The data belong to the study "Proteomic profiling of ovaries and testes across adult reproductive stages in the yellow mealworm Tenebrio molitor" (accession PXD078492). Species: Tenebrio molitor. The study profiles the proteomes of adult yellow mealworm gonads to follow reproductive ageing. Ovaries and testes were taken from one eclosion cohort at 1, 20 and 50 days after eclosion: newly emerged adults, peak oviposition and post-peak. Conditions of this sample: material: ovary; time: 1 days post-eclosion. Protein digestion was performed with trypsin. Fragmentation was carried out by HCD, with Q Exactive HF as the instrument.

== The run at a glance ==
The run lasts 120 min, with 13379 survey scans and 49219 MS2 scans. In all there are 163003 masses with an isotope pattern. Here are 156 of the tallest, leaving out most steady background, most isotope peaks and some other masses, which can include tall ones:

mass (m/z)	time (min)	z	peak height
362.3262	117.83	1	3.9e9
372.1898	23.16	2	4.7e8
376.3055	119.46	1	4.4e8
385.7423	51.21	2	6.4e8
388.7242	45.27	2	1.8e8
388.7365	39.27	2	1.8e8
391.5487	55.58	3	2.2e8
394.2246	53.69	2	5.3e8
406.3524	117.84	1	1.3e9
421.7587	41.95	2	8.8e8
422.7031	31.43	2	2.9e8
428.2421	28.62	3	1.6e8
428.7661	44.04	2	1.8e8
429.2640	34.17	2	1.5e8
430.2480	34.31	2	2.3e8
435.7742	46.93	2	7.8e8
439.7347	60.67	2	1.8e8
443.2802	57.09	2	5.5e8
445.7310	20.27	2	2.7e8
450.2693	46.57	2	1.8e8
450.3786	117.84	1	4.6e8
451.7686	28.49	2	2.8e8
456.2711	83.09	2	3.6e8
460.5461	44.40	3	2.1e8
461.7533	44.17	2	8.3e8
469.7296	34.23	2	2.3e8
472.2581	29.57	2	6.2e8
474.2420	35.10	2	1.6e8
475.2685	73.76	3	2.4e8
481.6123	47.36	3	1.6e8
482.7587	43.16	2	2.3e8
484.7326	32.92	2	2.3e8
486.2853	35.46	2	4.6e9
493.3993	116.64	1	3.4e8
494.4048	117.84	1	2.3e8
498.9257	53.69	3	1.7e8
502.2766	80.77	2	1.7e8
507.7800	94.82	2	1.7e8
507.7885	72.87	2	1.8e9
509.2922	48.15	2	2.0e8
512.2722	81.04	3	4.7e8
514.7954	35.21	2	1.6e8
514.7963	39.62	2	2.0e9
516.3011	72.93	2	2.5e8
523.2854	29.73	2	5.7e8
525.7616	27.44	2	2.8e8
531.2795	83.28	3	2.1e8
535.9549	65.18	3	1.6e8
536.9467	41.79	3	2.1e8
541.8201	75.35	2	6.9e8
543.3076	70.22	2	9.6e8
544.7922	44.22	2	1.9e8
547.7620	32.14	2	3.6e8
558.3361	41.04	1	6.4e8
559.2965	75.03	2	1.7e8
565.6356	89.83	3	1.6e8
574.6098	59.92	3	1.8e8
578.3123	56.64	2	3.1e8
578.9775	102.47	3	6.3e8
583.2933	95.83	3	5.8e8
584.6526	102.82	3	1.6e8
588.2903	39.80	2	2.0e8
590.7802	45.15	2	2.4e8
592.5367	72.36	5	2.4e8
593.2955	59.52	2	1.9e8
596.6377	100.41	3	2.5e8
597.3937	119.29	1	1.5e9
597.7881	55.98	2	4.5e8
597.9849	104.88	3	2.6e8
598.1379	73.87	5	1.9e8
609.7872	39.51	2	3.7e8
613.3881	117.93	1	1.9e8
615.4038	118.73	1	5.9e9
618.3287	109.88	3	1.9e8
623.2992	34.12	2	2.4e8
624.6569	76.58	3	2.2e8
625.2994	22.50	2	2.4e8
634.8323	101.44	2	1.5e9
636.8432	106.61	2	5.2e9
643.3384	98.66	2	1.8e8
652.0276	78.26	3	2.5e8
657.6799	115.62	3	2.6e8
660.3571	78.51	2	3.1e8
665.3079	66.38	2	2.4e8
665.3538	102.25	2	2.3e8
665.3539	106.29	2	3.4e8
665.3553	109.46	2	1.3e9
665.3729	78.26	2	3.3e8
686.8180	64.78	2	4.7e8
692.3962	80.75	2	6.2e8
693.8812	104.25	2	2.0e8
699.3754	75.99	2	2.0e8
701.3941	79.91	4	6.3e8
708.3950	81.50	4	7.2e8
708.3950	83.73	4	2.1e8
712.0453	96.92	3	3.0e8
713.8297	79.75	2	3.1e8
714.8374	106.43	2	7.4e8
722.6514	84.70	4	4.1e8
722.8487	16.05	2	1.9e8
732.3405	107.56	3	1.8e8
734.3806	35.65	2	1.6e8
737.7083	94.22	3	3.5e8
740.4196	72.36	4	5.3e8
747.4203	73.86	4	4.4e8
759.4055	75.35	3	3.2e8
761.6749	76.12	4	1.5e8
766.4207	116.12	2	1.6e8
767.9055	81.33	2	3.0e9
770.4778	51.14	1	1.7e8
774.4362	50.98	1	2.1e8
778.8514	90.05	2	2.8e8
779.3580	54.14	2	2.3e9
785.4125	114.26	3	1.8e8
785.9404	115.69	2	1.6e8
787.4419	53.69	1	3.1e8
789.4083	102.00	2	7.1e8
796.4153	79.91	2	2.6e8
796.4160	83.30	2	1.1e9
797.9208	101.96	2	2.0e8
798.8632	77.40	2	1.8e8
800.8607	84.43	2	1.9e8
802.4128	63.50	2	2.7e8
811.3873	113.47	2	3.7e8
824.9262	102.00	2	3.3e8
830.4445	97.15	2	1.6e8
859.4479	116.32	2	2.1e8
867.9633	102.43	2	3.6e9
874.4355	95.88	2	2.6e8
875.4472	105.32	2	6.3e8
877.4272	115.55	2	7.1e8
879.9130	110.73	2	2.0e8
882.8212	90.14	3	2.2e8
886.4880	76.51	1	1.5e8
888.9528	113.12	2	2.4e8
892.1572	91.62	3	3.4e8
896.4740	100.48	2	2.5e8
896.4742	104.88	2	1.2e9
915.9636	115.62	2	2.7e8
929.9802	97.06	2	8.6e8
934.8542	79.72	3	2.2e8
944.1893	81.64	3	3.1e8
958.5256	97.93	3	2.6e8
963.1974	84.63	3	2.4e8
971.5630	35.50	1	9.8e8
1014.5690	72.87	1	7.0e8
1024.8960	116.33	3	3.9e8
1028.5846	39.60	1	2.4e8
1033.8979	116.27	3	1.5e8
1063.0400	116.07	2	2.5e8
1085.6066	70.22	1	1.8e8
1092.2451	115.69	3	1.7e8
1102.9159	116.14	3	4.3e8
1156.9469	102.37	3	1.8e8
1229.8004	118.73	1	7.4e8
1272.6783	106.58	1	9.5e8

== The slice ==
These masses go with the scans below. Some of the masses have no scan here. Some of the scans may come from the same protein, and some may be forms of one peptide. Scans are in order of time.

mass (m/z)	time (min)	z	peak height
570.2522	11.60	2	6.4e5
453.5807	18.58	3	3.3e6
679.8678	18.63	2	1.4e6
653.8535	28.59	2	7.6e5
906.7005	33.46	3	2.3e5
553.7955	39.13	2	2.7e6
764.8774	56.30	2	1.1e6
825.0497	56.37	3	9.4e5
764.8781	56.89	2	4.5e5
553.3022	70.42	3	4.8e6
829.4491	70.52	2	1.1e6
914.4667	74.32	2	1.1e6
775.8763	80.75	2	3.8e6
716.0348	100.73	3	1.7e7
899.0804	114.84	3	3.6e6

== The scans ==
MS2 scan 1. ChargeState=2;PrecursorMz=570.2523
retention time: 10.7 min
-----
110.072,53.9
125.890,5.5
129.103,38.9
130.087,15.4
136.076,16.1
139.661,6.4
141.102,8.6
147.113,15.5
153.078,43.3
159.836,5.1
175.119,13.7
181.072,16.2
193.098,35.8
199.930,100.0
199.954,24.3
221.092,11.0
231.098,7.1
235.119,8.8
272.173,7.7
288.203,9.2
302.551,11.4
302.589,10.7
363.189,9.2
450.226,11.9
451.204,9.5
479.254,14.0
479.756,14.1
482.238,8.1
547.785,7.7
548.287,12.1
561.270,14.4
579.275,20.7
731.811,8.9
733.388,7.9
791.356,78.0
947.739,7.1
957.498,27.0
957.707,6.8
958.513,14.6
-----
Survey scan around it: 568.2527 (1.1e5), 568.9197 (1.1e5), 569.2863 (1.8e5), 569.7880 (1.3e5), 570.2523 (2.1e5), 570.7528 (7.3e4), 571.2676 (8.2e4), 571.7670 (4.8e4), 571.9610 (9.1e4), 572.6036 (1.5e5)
Assigned peaks: y1 175.119, y4 450.226, y5 579.275, y7 791.356, b2 221.092, y5-H2O 561.270, y8-H2O++ 451.204, a2 193.098, immonium Y 136.076
Proposed sequence: GYQPDESTSR
Est. probability: 0.99
Source protein: Vitellogenin (GEV33_007113, A0A8J6HJW5)

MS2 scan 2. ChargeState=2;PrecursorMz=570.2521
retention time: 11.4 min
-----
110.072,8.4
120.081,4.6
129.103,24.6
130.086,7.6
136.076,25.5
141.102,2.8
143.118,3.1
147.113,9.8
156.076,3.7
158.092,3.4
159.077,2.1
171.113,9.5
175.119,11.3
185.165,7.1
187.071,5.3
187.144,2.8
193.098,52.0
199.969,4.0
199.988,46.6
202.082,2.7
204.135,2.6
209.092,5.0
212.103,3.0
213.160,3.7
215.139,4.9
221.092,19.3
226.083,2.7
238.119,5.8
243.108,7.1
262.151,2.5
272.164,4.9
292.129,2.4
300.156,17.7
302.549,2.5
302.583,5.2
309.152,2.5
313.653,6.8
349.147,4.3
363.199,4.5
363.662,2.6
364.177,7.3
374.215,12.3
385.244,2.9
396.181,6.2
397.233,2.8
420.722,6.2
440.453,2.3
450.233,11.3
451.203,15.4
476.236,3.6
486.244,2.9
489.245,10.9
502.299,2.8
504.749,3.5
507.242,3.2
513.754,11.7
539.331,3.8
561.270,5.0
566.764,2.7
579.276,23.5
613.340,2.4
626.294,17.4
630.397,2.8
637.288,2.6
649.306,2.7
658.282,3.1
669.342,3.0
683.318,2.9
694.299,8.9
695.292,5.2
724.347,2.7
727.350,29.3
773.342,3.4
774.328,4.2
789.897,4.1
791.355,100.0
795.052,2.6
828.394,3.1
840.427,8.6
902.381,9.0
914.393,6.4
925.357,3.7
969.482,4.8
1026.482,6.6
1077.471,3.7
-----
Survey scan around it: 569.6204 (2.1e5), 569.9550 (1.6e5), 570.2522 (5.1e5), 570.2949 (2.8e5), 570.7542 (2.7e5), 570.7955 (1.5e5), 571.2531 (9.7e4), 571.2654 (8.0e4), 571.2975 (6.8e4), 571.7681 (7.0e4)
Same precursor as scan 1. Recurring here: that scan's b2, y1, y4, y5 and y7.
Assigned peaks: y1 175.119, y2 262.151, y3 363.199, y4 450.233, y5 579.276, y6 694.299, y7 791.355, y7++ 396.181, b2 221.092, b3 349.147, y1-NH3 158.092, y5-H2O 561.270, y7-H2O 773.342, y7-NH3 774.328, y8-NH3 902.381, y8-H2O++ 451.203, a2 193.098, int. YQ 292.129, immonium Y 136.076
Proposed sequence: GYQPDESTSR
Est. probability: 0.99
Source protein: Vitellogenin (GEV33_007113, A0A8J6HJW5)

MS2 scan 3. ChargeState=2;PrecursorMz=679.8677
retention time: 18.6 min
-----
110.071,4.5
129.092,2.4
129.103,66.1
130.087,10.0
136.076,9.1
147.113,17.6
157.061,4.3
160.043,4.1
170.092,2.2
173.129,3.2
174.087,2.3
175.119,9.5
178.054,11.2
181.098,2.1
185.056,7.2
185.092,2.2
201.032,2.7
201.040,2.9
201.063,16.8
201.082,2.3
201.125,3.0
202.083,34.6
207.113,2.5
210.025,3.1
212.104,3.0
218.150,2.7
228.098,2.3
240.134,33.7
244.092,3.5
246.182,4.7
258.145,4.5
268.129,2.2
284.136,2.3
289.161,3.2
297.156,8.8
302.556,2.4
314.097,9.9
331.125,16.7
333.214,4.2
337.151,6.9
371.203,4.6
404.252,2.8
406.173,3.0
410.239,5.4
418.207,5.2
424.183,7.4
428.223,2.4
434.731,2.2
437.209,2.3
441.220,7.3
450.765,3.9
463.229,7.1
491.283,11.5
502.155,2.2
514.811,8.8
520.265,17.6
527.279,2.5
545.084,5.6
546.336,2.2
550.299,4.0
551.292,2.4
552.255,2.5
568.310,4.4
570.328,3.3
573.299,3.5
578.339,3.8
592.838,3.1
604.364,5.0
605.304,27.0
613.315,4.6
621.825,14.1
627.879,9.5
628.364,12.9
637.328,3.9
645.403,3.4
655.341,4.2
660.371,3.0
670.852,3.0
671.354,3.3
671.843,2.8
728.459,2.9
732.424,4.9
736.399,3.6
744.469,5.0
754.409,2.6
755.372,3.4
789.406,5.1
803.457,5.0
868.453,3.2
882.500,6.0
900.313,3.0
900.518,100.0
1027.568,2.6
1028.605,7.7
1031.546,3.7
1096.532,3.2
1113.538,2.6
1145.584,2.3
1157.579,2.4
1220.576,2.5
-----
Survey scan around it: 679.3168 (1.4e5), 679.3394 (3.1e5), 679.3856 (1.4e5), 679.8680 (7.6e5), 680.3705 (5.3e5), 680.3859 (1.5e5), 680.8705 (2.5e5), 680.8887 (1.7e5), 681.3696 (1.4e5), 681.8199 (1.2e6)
Assigned peaks: y1 147.113, y2 246.182, y3 333.214, y4 404.252, y5 491.283, y6 604.364, y7 732.424, y8 803.457, y9 900.518, y9++ 450.765, y10 1028.605, y10++ 514.811, b2 202.083, b3 331.125, b7 755.372, b8 868.453, b8++ 434.731, y1-H2O 129.103, y1-NH3 130.087, y9-H2O 882.500, y11-H2O++ 570.328, b2-NH3 185.056, b3-NH3 314.097, b11-NH3 1096.532, a2 174.087, precursor-NH3++ 671.354, int. ASV-H2O 240.134, int. ASV 258.145, int. PAQ 297.156, int. PAQI 410.239, int. PAQISA 568.310
Proposed sequence: SNEKPAQISASVK
Est. probability: 0.99
Source protein: Vitellogenin (GEV33_007113, A0A8J6HJW5)

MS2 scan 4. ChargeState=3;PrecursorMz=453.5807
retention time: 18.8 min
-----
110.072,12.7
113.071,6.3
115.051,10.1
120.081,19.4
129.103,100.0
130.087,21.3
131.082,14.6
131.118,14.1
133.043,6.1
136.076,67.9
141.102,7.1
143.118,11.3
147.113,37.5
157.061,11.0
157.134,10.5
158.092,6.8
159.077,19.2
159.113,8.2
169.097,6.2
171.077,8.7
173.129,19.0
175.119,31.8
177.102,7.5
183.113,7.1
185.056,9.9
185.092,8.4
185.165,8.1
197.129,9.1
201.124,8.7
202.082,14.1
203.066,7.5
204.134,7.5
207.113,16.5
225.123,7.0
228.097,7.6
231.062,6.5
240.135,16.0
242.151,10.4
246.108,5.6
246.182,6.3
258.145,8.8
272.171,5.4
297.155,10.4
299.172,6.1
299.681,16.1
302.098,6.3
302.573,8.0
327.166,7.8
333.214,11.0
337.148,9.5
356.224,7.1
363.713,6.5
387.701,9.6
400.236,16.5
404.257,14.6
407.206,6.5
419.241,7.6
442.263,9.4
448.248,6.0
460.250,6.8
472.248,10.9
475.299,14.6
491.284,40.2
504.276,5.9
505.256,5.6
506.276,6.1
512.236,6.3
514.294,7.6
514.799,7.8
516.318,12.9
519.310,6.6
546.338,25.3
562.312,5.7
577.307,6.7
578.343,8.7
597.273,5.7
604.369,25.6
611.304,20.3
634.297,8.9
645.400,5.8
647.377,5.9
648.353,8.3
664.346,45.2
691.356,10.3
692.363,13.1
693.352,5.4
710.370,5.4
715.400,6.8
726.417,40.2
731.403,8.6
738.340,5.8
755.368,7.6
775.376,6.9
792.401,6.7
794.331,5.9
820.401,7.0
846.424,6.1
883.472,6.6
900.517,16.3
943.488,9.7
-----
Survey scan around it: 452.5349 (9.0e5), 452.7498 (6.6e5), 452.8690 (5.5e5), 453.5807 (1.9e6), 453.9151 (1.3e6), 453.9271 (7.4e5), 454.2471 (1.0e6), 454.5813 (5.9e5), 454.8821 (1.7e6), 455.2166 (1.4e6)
Same neutral mass as scan 3, in a different charge state and at about the same time. Shared peaks include that scan's b2, b7, y1, y2, y3, y5, y6 and y9.
Assigned peaks: y1 147.113, y2 246.182, y3 333.214, y5 491.284, y6 604.369, y9 900.517, b2 202.082, b7 755.368, y1-H2O 129.103, y1-NH3 130.087, y7-NH3 715.400, b2-NH3 185.056, b7-NH3 738.340, b10-NH3++ 505.256
Proposed sequence: SNEKPAQISASVK
Est. probability: 0.99
Source protein: Vitellogenin (GEV33_007113, A0A8J6HJW5)

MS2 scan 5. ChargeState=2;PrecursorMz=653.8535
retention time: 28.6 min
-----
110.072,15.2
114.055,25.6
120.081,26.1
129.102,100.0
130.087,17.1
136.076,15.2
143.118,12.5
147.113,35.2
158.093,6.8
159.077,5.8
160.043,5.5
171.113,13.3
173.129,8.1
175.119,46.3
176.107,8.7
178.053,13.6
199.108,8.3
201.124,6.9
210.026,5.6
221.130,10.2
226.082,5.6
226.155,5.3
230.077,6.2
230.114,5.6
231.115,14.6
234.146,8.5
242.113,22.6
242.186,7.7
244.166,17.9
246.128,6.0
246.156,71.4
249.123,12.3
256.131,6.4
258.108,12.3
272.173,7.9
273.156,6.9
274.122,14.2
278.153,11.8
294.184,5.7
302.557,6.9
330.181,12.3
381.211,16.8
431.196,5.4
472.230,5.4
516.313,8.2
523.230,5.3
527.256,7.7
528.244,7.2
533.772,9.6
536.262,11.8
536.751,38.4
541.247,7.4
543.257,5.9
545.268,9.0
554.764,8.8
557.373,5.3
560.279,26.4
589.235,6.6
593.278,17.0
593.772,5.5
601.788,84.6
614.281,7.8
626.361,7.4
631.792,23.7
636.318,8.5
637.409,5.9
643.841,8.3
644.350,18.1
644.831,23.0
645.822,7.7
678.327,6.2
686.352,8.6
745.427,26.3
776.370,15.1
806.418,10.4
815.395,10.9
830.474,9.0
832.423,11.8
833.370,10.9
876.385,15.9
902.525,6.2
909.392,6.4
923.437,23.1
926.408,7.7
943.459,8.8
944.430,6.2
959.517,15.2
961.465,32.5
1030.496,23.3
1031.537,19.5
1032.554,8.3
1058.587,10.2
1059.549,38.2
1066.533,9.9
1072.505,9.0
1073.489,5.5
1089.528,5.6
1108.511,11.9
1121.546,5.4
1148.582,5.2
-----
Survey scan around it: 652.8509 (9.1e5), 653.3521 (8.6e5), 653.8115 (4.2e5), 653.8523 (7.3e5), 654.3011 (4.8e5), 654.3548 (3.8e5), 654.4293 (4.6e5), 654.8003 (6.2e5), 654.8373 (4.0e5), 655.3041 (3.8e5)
Assigned peaks: y1 147.113, y2 244.166, y5 516.313, y8 830.474, y9 959.517, y10 1058.587, b2 249.123, y1-H2O 129.102, y1-NH3 130.087, y2-H2O 226.155, b2-H2O 231.115, b3-H2O 330.181, a2 221.130, immonium F 120.081
Proposed sequence: FTVENTVSGKPK
Est. probability: 0.90
Source protein: Vitellogenin (GEV33_007113, A0A8J6HJW5)

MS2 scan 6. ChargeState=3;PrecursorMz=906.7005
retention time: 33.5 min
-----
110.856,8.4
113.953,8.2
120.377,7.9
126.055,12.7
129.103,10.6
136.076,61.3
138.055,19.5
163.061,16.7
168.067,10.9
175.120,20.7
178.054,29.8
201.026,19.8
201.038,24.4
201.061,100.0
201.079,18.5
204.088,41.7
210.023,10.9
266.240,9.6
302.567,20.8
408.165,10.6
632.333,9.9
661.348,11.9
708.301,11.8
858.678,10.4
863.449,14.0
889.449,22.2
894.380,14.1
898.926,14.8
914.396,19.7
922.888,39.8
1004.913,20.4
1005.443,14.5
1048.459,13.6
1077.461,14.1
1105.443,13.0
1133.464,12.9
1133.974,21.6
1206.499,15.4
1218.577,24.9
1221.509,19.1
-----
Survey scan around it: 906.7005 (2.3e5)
Assigned peaks: -
Proposed sequence: not identified

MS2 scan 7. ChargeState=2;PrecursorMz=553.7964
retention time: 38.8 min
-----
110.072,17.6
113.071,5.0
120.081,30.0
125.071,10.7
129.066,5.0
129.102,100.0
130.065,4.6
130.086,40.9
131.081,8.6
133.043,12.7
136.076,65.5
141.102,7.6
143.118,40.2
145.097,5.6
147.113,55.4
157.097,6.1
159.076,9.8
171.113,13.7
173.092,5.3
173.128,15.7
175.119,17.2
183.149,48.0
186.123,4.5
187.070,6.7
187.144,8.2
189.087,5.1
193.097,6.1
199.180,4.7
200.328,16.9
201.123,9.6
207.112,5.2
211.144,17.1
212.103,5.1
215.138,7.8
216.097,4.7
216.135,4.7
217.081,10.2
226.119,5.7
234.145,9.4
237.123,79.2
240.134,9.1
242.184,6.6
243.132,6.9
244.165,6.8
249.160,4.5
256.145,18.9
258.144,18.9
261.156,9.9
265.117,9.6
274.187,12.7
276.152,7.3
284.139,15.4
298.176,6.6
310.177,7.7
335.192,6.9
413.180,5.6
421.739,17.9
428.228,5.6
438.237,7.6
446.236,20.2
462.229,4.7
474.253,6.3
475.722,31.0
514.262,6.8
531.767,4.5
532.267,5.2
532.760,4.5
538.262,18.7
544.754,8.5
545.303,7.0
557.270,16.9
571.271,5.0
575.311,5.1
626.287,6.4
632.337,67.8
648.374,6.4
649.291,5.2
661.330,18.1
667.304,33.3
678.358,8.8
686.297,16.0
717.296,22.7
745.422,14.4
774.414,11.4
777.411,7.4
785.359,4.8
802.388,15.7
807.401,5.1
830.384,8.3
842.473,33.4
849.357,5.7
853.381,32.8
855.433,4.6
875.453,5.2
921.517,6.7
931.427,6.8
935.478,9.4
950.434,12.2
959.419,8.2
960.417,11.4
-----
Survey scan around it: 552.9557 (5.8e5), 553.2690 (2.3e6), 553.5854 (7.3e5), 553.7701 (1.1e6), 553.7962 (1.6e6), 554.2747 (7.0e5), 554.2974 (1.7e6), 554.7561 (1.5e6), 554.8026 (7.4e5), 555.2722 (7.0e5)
Assigned peaks: y1 147.113, y2 261.156, y4 446.236, y5 545.303, y6 632.337, y7 745.422, y8 842.473, y8++ 421.739, b2 265.117, y1-H2O 129.102, y1-NH3 130.086, y4-H2O 428.228, a2 237.123, int. PIS 298.176, immonium Y 136.076
Proposed sequence: TYPISVGQNK
Est. probability: 0.98
Source protein: Vitellogenin (GEV33_007113, A0A8J6HJW5)

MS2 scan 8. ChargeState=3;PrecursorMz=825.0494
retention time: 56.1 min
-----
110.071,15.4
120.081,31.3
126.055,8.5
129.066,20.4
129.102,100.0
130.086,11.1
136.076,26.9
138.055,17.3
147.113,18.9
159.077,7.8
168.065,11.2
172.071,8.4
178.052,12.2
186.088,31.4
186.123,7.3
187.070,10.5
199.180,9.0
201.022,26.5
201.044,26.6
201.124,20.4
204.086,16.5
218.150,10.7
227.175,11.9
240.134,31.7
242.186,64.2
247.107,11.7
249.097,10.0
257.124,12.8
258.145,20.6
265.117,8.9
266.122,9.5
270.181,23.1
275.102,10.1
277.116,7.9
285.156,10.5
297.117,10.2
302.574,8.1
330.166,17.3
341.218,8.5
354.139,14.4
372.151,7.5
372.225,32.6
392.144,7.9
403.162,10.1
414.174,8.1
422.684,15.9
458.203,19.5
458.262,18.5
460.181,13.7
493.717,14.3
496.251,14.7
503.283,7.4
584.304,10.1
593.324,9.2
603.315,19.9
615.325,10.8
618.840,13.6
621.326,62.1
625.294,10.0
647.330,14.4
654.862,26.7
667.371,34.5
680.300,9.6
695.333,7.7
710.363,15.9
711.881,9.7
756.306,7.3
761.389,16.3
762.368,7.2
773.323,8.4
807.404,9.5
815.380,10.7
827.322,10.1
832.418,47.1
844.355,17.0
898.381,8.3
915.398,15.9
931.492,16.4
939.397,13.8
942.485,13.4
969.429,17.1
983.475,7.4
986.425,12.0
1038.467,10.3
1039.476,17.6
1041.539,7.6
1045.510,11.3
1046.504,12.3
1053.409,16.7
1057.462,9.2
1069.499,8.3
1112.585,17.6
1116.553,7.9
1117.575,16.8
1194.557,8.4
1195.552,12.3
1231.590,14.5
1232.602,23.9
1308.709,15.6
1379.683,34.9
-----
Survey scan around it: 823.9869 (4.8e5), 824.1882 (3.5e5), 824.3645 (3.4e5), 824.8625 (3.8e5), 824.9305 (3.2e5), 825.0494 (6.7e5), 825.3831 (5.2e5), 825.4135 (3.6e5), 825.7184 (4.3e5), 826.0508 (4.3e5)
Assigned peaks: y1 147.113, y2 218.150, y5 503.283, y7 647.330, y8 761.389, y9 832.418, y10 931.492, y11 1045.510, y12 1116.553, y13 1231.590, y18++ 815.380, b2 266.122, b7 773.323, b8 844.355, b8++ 422.684, b9 915.398, b9++ 458.203, b10 986.425, b10++ 493.717, b11 1057.462, y1-H2O 129.102, y1-NH3 130.086, y2-NH3 201.124, b2-NH3 249.097, b7-NH3 756.306, b8-NH3 827.322, b8-NH3++ 414.174, b9-NH3 898.381, b11-H2O 1039.476, int. AAN 257.124, int. ANV 285.156, int. ANAD 372.151, immonium H 110.071, immonium Y 136.076, y11 M+1 1046.504
Proposed sequence: QHAYSADAAAANADANVANGSGDIAK
Est. probability: 0.99
Source protein: Vitellogenin (GEV33_007113, A0A8J6HJW5)
Likely interfering peptide: ILNPVAVTKEPDPQK, charge 2, m/z 824.97; its peaks: b2 227.175, b3 341.218, y3 372.225, y5 584.304, y8 942.485, y12 1308.709

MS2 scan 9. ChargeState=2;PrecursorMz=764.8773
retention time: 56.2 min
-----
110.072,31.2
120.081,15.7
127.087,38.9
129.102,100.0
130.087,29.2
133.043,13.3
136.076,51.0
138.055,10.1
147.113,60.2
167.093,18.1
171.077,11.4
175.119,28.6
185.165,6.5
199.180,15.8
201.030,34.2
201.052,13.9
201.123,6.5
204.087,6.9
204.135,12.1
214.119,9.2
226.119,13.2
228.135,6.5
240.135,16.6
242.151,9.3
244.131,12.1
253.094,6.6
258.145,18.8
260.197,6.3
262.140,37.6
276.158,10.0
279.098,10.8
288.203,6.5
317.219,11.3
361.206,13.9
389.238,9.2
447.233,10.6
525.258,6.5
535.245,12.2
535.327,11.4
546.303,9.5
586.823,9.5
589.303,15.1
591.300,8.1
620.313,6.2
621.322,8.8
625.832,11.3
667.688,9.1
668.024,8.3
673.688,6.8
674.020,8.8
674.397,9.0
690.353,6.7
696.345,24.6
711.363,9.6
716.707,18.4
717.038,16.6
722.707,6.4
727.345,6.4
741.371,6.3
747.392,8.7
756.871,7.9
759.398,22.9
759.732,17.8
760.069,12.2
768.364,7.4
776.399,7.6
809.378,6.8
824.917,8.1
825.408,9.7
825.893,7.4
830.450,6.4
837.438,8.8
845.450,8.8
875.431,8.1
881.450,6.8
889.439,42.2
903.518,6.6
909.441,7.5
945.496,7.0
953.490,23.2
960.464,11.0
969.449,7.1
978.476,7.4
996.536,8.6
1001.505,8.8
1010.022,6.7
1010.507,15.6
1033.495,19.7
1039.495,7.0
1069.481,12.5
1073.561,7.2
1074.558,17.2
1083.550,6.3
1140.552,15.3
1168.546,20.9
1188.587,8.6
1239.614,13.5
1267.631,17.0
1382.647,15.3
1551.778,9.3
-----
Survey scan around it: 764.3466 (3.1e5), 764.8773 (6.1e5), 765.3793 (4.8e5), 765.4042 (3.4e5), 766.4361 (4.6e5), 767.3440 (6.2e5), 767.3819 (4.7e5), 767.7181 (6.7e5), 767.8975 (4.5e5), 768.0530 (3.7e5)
Assigned peaks: y1 147.113, y2 262.140, y3 361.206, y5 620.313, y7 830.450, y10++ 625.832, b2 279.098, b7 909.441, b8 1069.481, b8++ 535.245, b9 1168.546, b10 1267.631, b11 1382.647, y1-H2O 129.102, y1-NH3 130.087, y2-H2O 244.131, a7 881.450, a9 1140.552, a10 1239.614, immonium C(cam) 133.043, immonium Y 136.076
Proposed sequence: YDTYRPIC[Carbamidomethyl]VVDK
Est. probability: 0.99
Source protein: Vitellogenin (GEV33_007113, A0A8J6HJW5)

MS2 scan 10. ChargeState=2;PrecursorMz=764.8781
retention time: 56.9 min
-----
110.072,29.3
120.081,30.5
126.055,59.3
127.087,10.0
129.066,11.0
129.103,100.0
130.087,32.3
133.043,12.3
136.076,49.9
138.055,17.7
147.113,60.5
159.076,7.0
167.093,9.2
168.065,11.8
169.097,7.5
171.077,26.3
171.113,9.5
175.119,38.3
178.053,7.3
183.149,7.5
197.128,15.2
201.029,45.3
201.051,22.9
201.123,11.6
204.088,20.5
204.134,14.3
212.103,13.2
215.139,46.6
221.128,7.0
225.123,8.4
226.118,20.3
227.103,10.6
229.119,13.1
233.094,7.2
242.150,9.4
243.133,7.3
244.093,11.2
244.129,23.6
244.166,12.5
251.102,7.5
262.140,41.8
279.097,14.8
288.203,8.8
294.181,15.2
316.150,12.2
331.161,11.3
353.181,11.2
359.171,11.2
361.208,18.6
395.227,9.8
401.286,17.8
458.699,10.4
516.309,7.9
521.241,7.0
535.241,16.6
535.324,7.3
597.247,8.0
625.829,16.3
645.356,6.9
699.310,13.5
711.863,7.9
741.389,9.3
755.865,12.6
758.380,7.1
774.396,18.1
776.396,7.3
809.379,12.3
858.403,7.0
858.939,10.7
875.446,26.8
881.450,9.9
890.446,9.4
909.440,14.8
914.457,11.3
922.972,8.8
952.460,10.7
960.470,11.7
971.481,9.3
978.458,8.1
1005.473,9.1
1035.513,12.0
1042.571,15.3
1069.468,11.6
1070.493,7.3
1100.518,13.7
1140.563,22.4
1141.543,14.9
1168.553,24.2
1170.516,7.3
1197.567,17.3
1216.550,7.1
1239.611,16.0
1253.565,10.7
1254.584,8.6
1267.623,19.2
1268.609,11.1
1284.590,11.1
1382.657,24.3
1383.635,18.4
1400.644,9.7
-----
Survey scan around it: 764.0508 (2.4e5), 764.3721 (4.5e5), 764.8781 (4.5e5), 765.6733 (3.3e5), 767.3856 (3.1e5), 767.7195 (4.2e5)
The same precursor as scan 9. Shared peaks include scan 9's b8++, b9, b10, b11, y1, y2, y3 and y10++.
Assigned peaks: y1 147.113, y2 262.140, y3 361.208, y10++ 625.829, b2 279.097, b5 699.310, b7 909.440, b8 1069.468, b8++ 535.241, b9 1168.553, b10 1267.623, b11 1382.657, y1-H2O 129.103, y1-NH3 130.087, y2-H2O 244.129, a2 251.102, a7 881.450, a10 1239.611, precursor-H2O++ 755.865, immonium C(cam) 133.043, immonium Y 136.076
Proposed sequence: YDTYRPIC[Carbamidomethyl]VVDK
Est. probability: 0.99
Source protein: Vitellogenin (GEV33_007113, A0A8J6HJW5)

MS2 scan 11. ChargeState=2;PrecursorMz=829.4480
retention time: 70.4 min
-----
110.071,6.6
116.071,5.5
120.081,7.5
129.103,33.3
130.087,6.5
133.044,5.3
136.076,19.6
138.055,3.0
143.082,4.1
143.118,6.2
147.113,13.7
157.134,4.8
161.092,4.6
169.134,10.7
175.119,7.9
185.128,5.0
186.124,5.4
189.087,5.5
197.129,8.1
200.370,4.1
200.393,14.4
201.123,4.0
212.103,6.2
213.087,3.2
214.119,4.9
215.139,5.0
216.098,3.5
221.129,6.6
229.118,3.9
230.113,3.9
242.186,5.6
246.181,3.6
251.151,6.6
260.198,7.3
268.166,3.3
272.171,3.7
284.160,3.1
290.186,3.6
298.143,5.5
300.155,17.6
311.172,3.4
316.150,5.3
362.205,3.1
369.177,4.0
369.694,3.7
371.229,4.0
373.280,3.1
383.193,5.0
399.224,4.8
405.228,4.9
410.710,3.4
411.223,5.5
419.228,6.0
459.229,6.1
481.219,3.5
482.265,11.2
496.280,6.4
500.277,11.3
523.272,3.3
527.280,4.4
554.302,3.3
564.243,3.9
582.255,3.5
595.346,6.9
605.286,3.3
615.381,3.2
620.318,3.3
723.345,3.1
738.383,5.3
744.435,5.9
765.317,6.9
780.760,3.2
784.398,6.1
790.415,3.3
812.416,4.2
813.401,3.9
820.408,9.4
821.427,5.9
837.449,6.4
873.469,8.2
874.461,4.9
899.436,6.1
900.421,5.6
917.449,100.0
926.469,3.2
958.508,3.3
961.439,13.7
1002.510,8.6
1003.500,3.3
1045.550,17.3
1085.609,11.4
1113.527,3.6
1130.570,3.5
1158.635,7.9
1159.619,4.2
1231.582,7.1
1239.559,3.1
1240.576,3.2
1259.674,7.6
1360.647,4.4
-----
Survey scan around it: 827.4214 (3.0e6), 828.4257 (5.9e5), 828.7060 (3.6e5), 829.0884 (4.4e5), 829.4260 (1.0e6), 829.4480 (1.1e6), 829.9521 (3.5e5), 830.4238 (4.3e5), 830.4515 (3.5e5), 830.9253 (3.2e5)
Assigned peaks: y1 175.119, y2 272.171, y7 723.345, y8 820.408, y9 917.449, y9++ 459.229, y10 1045.550, y10++ 523.272, y11 1158.635, y12 1259.674, b2 185.128, b3 300.155, b4 399.224, b5 500.277, y9-H2O 899.436, y9-NH3 900.421, b5-H2O 482.265, b6-H2O 595.346, a2 157.134, a4 371.229, int. DVT-H2O 298.143, int. DVT 316.150, immonium Y 136.076
Proposed sequence: AIDVTLKPPGSSGYPR
Est. probability: 0.99
Source protein: Vitellogenin (GEV33_007113, A0A8J6HJW5)

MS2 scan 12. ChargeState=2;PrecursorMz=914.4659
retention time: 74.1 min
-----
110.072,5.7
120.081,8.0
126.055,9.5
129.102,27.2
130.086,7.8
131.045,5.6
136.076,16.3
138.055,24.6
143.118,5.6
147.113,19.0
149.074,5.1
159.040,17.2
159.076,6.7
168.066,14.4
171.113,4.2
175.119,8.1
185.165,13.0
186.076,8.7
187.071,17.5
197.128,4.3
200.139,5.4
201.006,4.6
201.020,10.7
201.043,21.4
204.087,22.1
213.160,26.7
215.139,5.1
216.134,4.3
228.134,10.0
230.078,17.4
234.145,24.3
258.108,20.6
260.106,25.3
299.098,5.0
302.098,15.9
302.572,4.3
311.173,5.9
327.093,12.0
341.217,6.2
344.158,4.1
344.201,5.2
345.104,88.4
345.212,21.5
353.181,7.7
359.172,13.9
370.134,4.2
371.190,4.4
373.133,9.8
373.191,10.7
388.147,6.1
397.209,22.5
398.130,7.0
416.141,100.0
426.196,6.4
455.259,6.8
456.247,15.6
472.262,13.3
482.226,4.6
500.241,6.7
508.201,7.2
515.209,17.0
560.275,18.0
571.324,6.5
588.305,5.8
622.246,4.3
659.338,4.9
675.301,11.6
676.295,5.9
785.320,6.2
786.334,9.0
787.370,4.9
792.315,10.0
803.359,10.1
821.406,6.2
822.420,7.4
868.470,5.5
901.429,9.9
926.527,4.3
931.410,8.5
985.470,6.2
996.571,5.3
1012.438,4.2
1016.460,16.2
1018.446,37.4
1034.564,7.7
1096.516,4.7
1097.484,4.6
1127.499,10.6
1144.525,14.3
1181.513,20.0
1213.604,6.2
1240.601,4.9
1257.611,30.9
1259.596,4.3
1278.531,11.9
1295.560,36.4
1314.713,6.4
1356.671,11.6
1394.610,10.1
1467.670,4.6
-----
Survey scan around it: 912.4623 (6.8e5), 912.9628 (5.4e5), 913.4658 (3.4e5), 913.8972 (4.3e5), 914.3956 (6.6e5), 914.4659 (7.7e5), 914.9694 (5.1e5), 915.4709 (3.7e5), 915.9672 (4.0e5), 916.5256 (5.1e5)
Assigned peaks: y1 147.113, y3 345.212, y5 588.305, y6 659.338, y8 901.429, y9 1016.460, y10 1144.525, y11 1257.611, y12 1356.671, b2 213.160, b3 344.201, b4 472.262, b5 571.324, y1-H2O 129.102, y1-NH3 130.086, y4-H2O 455.259, y4-NH3 456.247, y10-NH3 1127.499, y11-NH3 1240.601, a2 185.165
Proposed sequence: VLMQVLQDNQADQPTK
Est. probability: 0.99
Source protein: Vitellogenin (GEV33_007113, A0A8J6HJW5)

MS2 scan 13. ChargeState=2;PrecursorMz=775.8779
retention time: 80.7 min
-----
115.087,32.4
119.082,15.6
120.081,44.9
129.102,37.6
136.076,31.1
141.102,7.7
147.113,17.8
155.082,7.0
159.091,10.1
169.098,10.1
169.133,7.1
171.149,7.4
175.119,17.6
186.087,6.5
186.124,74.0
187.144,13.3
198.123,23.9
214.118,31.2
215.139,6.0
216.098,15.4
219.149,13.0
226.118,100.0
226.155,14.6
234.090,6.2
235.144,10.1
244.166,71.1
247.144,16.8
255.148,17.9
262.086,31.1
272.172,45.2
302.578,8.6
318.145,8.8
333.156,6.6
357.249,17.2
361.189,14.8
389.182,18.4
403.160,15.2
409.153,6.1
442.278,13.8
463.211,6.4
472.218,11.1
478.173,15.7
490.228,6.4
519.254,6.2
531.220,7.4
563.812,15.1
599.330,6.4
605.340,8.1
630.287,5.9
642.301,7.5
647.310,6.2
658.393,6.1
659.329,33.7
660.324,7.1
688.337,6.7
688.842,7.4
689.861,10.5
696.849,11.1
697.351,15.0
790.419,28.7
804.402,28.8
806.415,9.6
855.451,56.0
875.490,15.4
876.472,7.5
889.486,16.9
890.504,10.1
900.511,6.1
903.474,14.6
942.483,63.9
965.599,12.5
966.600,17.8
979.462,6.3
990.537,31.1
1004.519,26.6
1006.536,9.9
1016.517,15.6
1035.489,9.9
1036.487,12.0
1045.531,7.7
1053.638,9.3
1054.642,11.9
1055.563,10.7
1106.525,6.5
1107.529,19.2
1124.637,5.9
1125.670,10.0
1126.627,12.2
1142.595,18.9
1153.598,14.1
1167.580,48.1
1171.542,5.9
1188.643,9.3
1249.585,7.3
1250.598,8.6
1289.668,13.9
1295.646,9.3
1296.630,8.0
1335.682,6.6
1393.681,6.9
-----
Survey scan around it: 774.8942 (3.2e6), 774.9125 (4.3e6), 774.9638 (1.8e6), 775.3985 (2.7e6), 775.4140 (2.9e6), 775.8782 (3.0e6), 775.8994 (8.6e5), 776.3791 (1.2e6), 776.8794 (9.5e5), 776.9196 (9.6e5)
Assigned peaks: y1 175.119, y3 463.211, y5 659.329, y7 855.451, y8 942.483, y9 1055.563, y10 1142.595, y11 1289.668, b2 262.086, b3 409.153, y5-NH3 642.301, b4-H2O 478.173, a2 234.090, immonium F 120.081
Proposed sequence: TC[Carbamidomethyl]FSISPVPVC[Carbamidomethyl]QR
Est. probability: 0.99
Source protein: Vitellogenin (GEV33_007113, A0A8J6HJW5)

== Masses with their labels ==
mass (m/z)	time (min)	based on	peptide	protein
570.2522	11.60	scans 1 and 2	GYQPDESTSR	Vitellogenin (A0A8J6HJW5)
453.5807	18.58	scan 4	SNEKPAQISASVK	Vitellogenin (A0A8J6HJW5)
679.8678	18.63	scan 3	SNEKPAQISASVK	Vitellogenin (A0A8J6HJW5)
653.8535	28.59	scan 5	FTVENTVSGKPK	Vitellogenin (A0A8J6HJW5)
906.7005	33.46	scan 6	unlabelled	-
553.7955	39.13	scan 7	TYPISVGQNK	Vitellogenin (A0A8J6HJW5)
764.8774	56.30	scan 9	YDTYRPIC[Carbamidomethyl]VVDK	Vitellogenin (A0A8J6HJW5)
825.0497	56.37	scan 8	QHAYSADAAAANADANVANGSGDIAK	Vitellogenin (A0A8J6HJW5)
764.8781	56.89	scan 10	YDTYRPIC[Carbamidomethyl]VVDK	Vitellogenin (A0A8J6HJW5)
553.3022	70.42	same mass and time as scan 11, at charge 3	AIDVTLKPPGSSGYPR	Vitellogenin (A0A8J6HJW5)
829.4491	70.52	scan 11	AIDVTLKPPGSSGYPR	Vitellogenin (A0A8J6HJW5)
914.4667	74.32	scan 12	VLMQVLQDNQADQPTK	Vitellogenin (A0A8J6HJW5)
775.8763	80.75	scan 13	TC[Carbamidomethyl]FSISPVPVC[Carbamidomethyl]QR	Vitellogenin (A0A8J6HJW5)
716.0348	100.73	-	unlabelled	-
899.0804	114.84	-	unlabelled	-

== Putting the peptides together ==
- Scans 1, 2, 3, 4, 5, 7, 8, 9, 10, 11, 12 and 13: 9 peptides of Vitellogenin (GEV33_007113, A0A8J6HJW5). These scans cover residues 2953-2978, 3034-3049, 3087-3099, 3251-3262, 3272-3281, 3343-3358, 3449-3460 and 3507-3529 of its 3576 residues.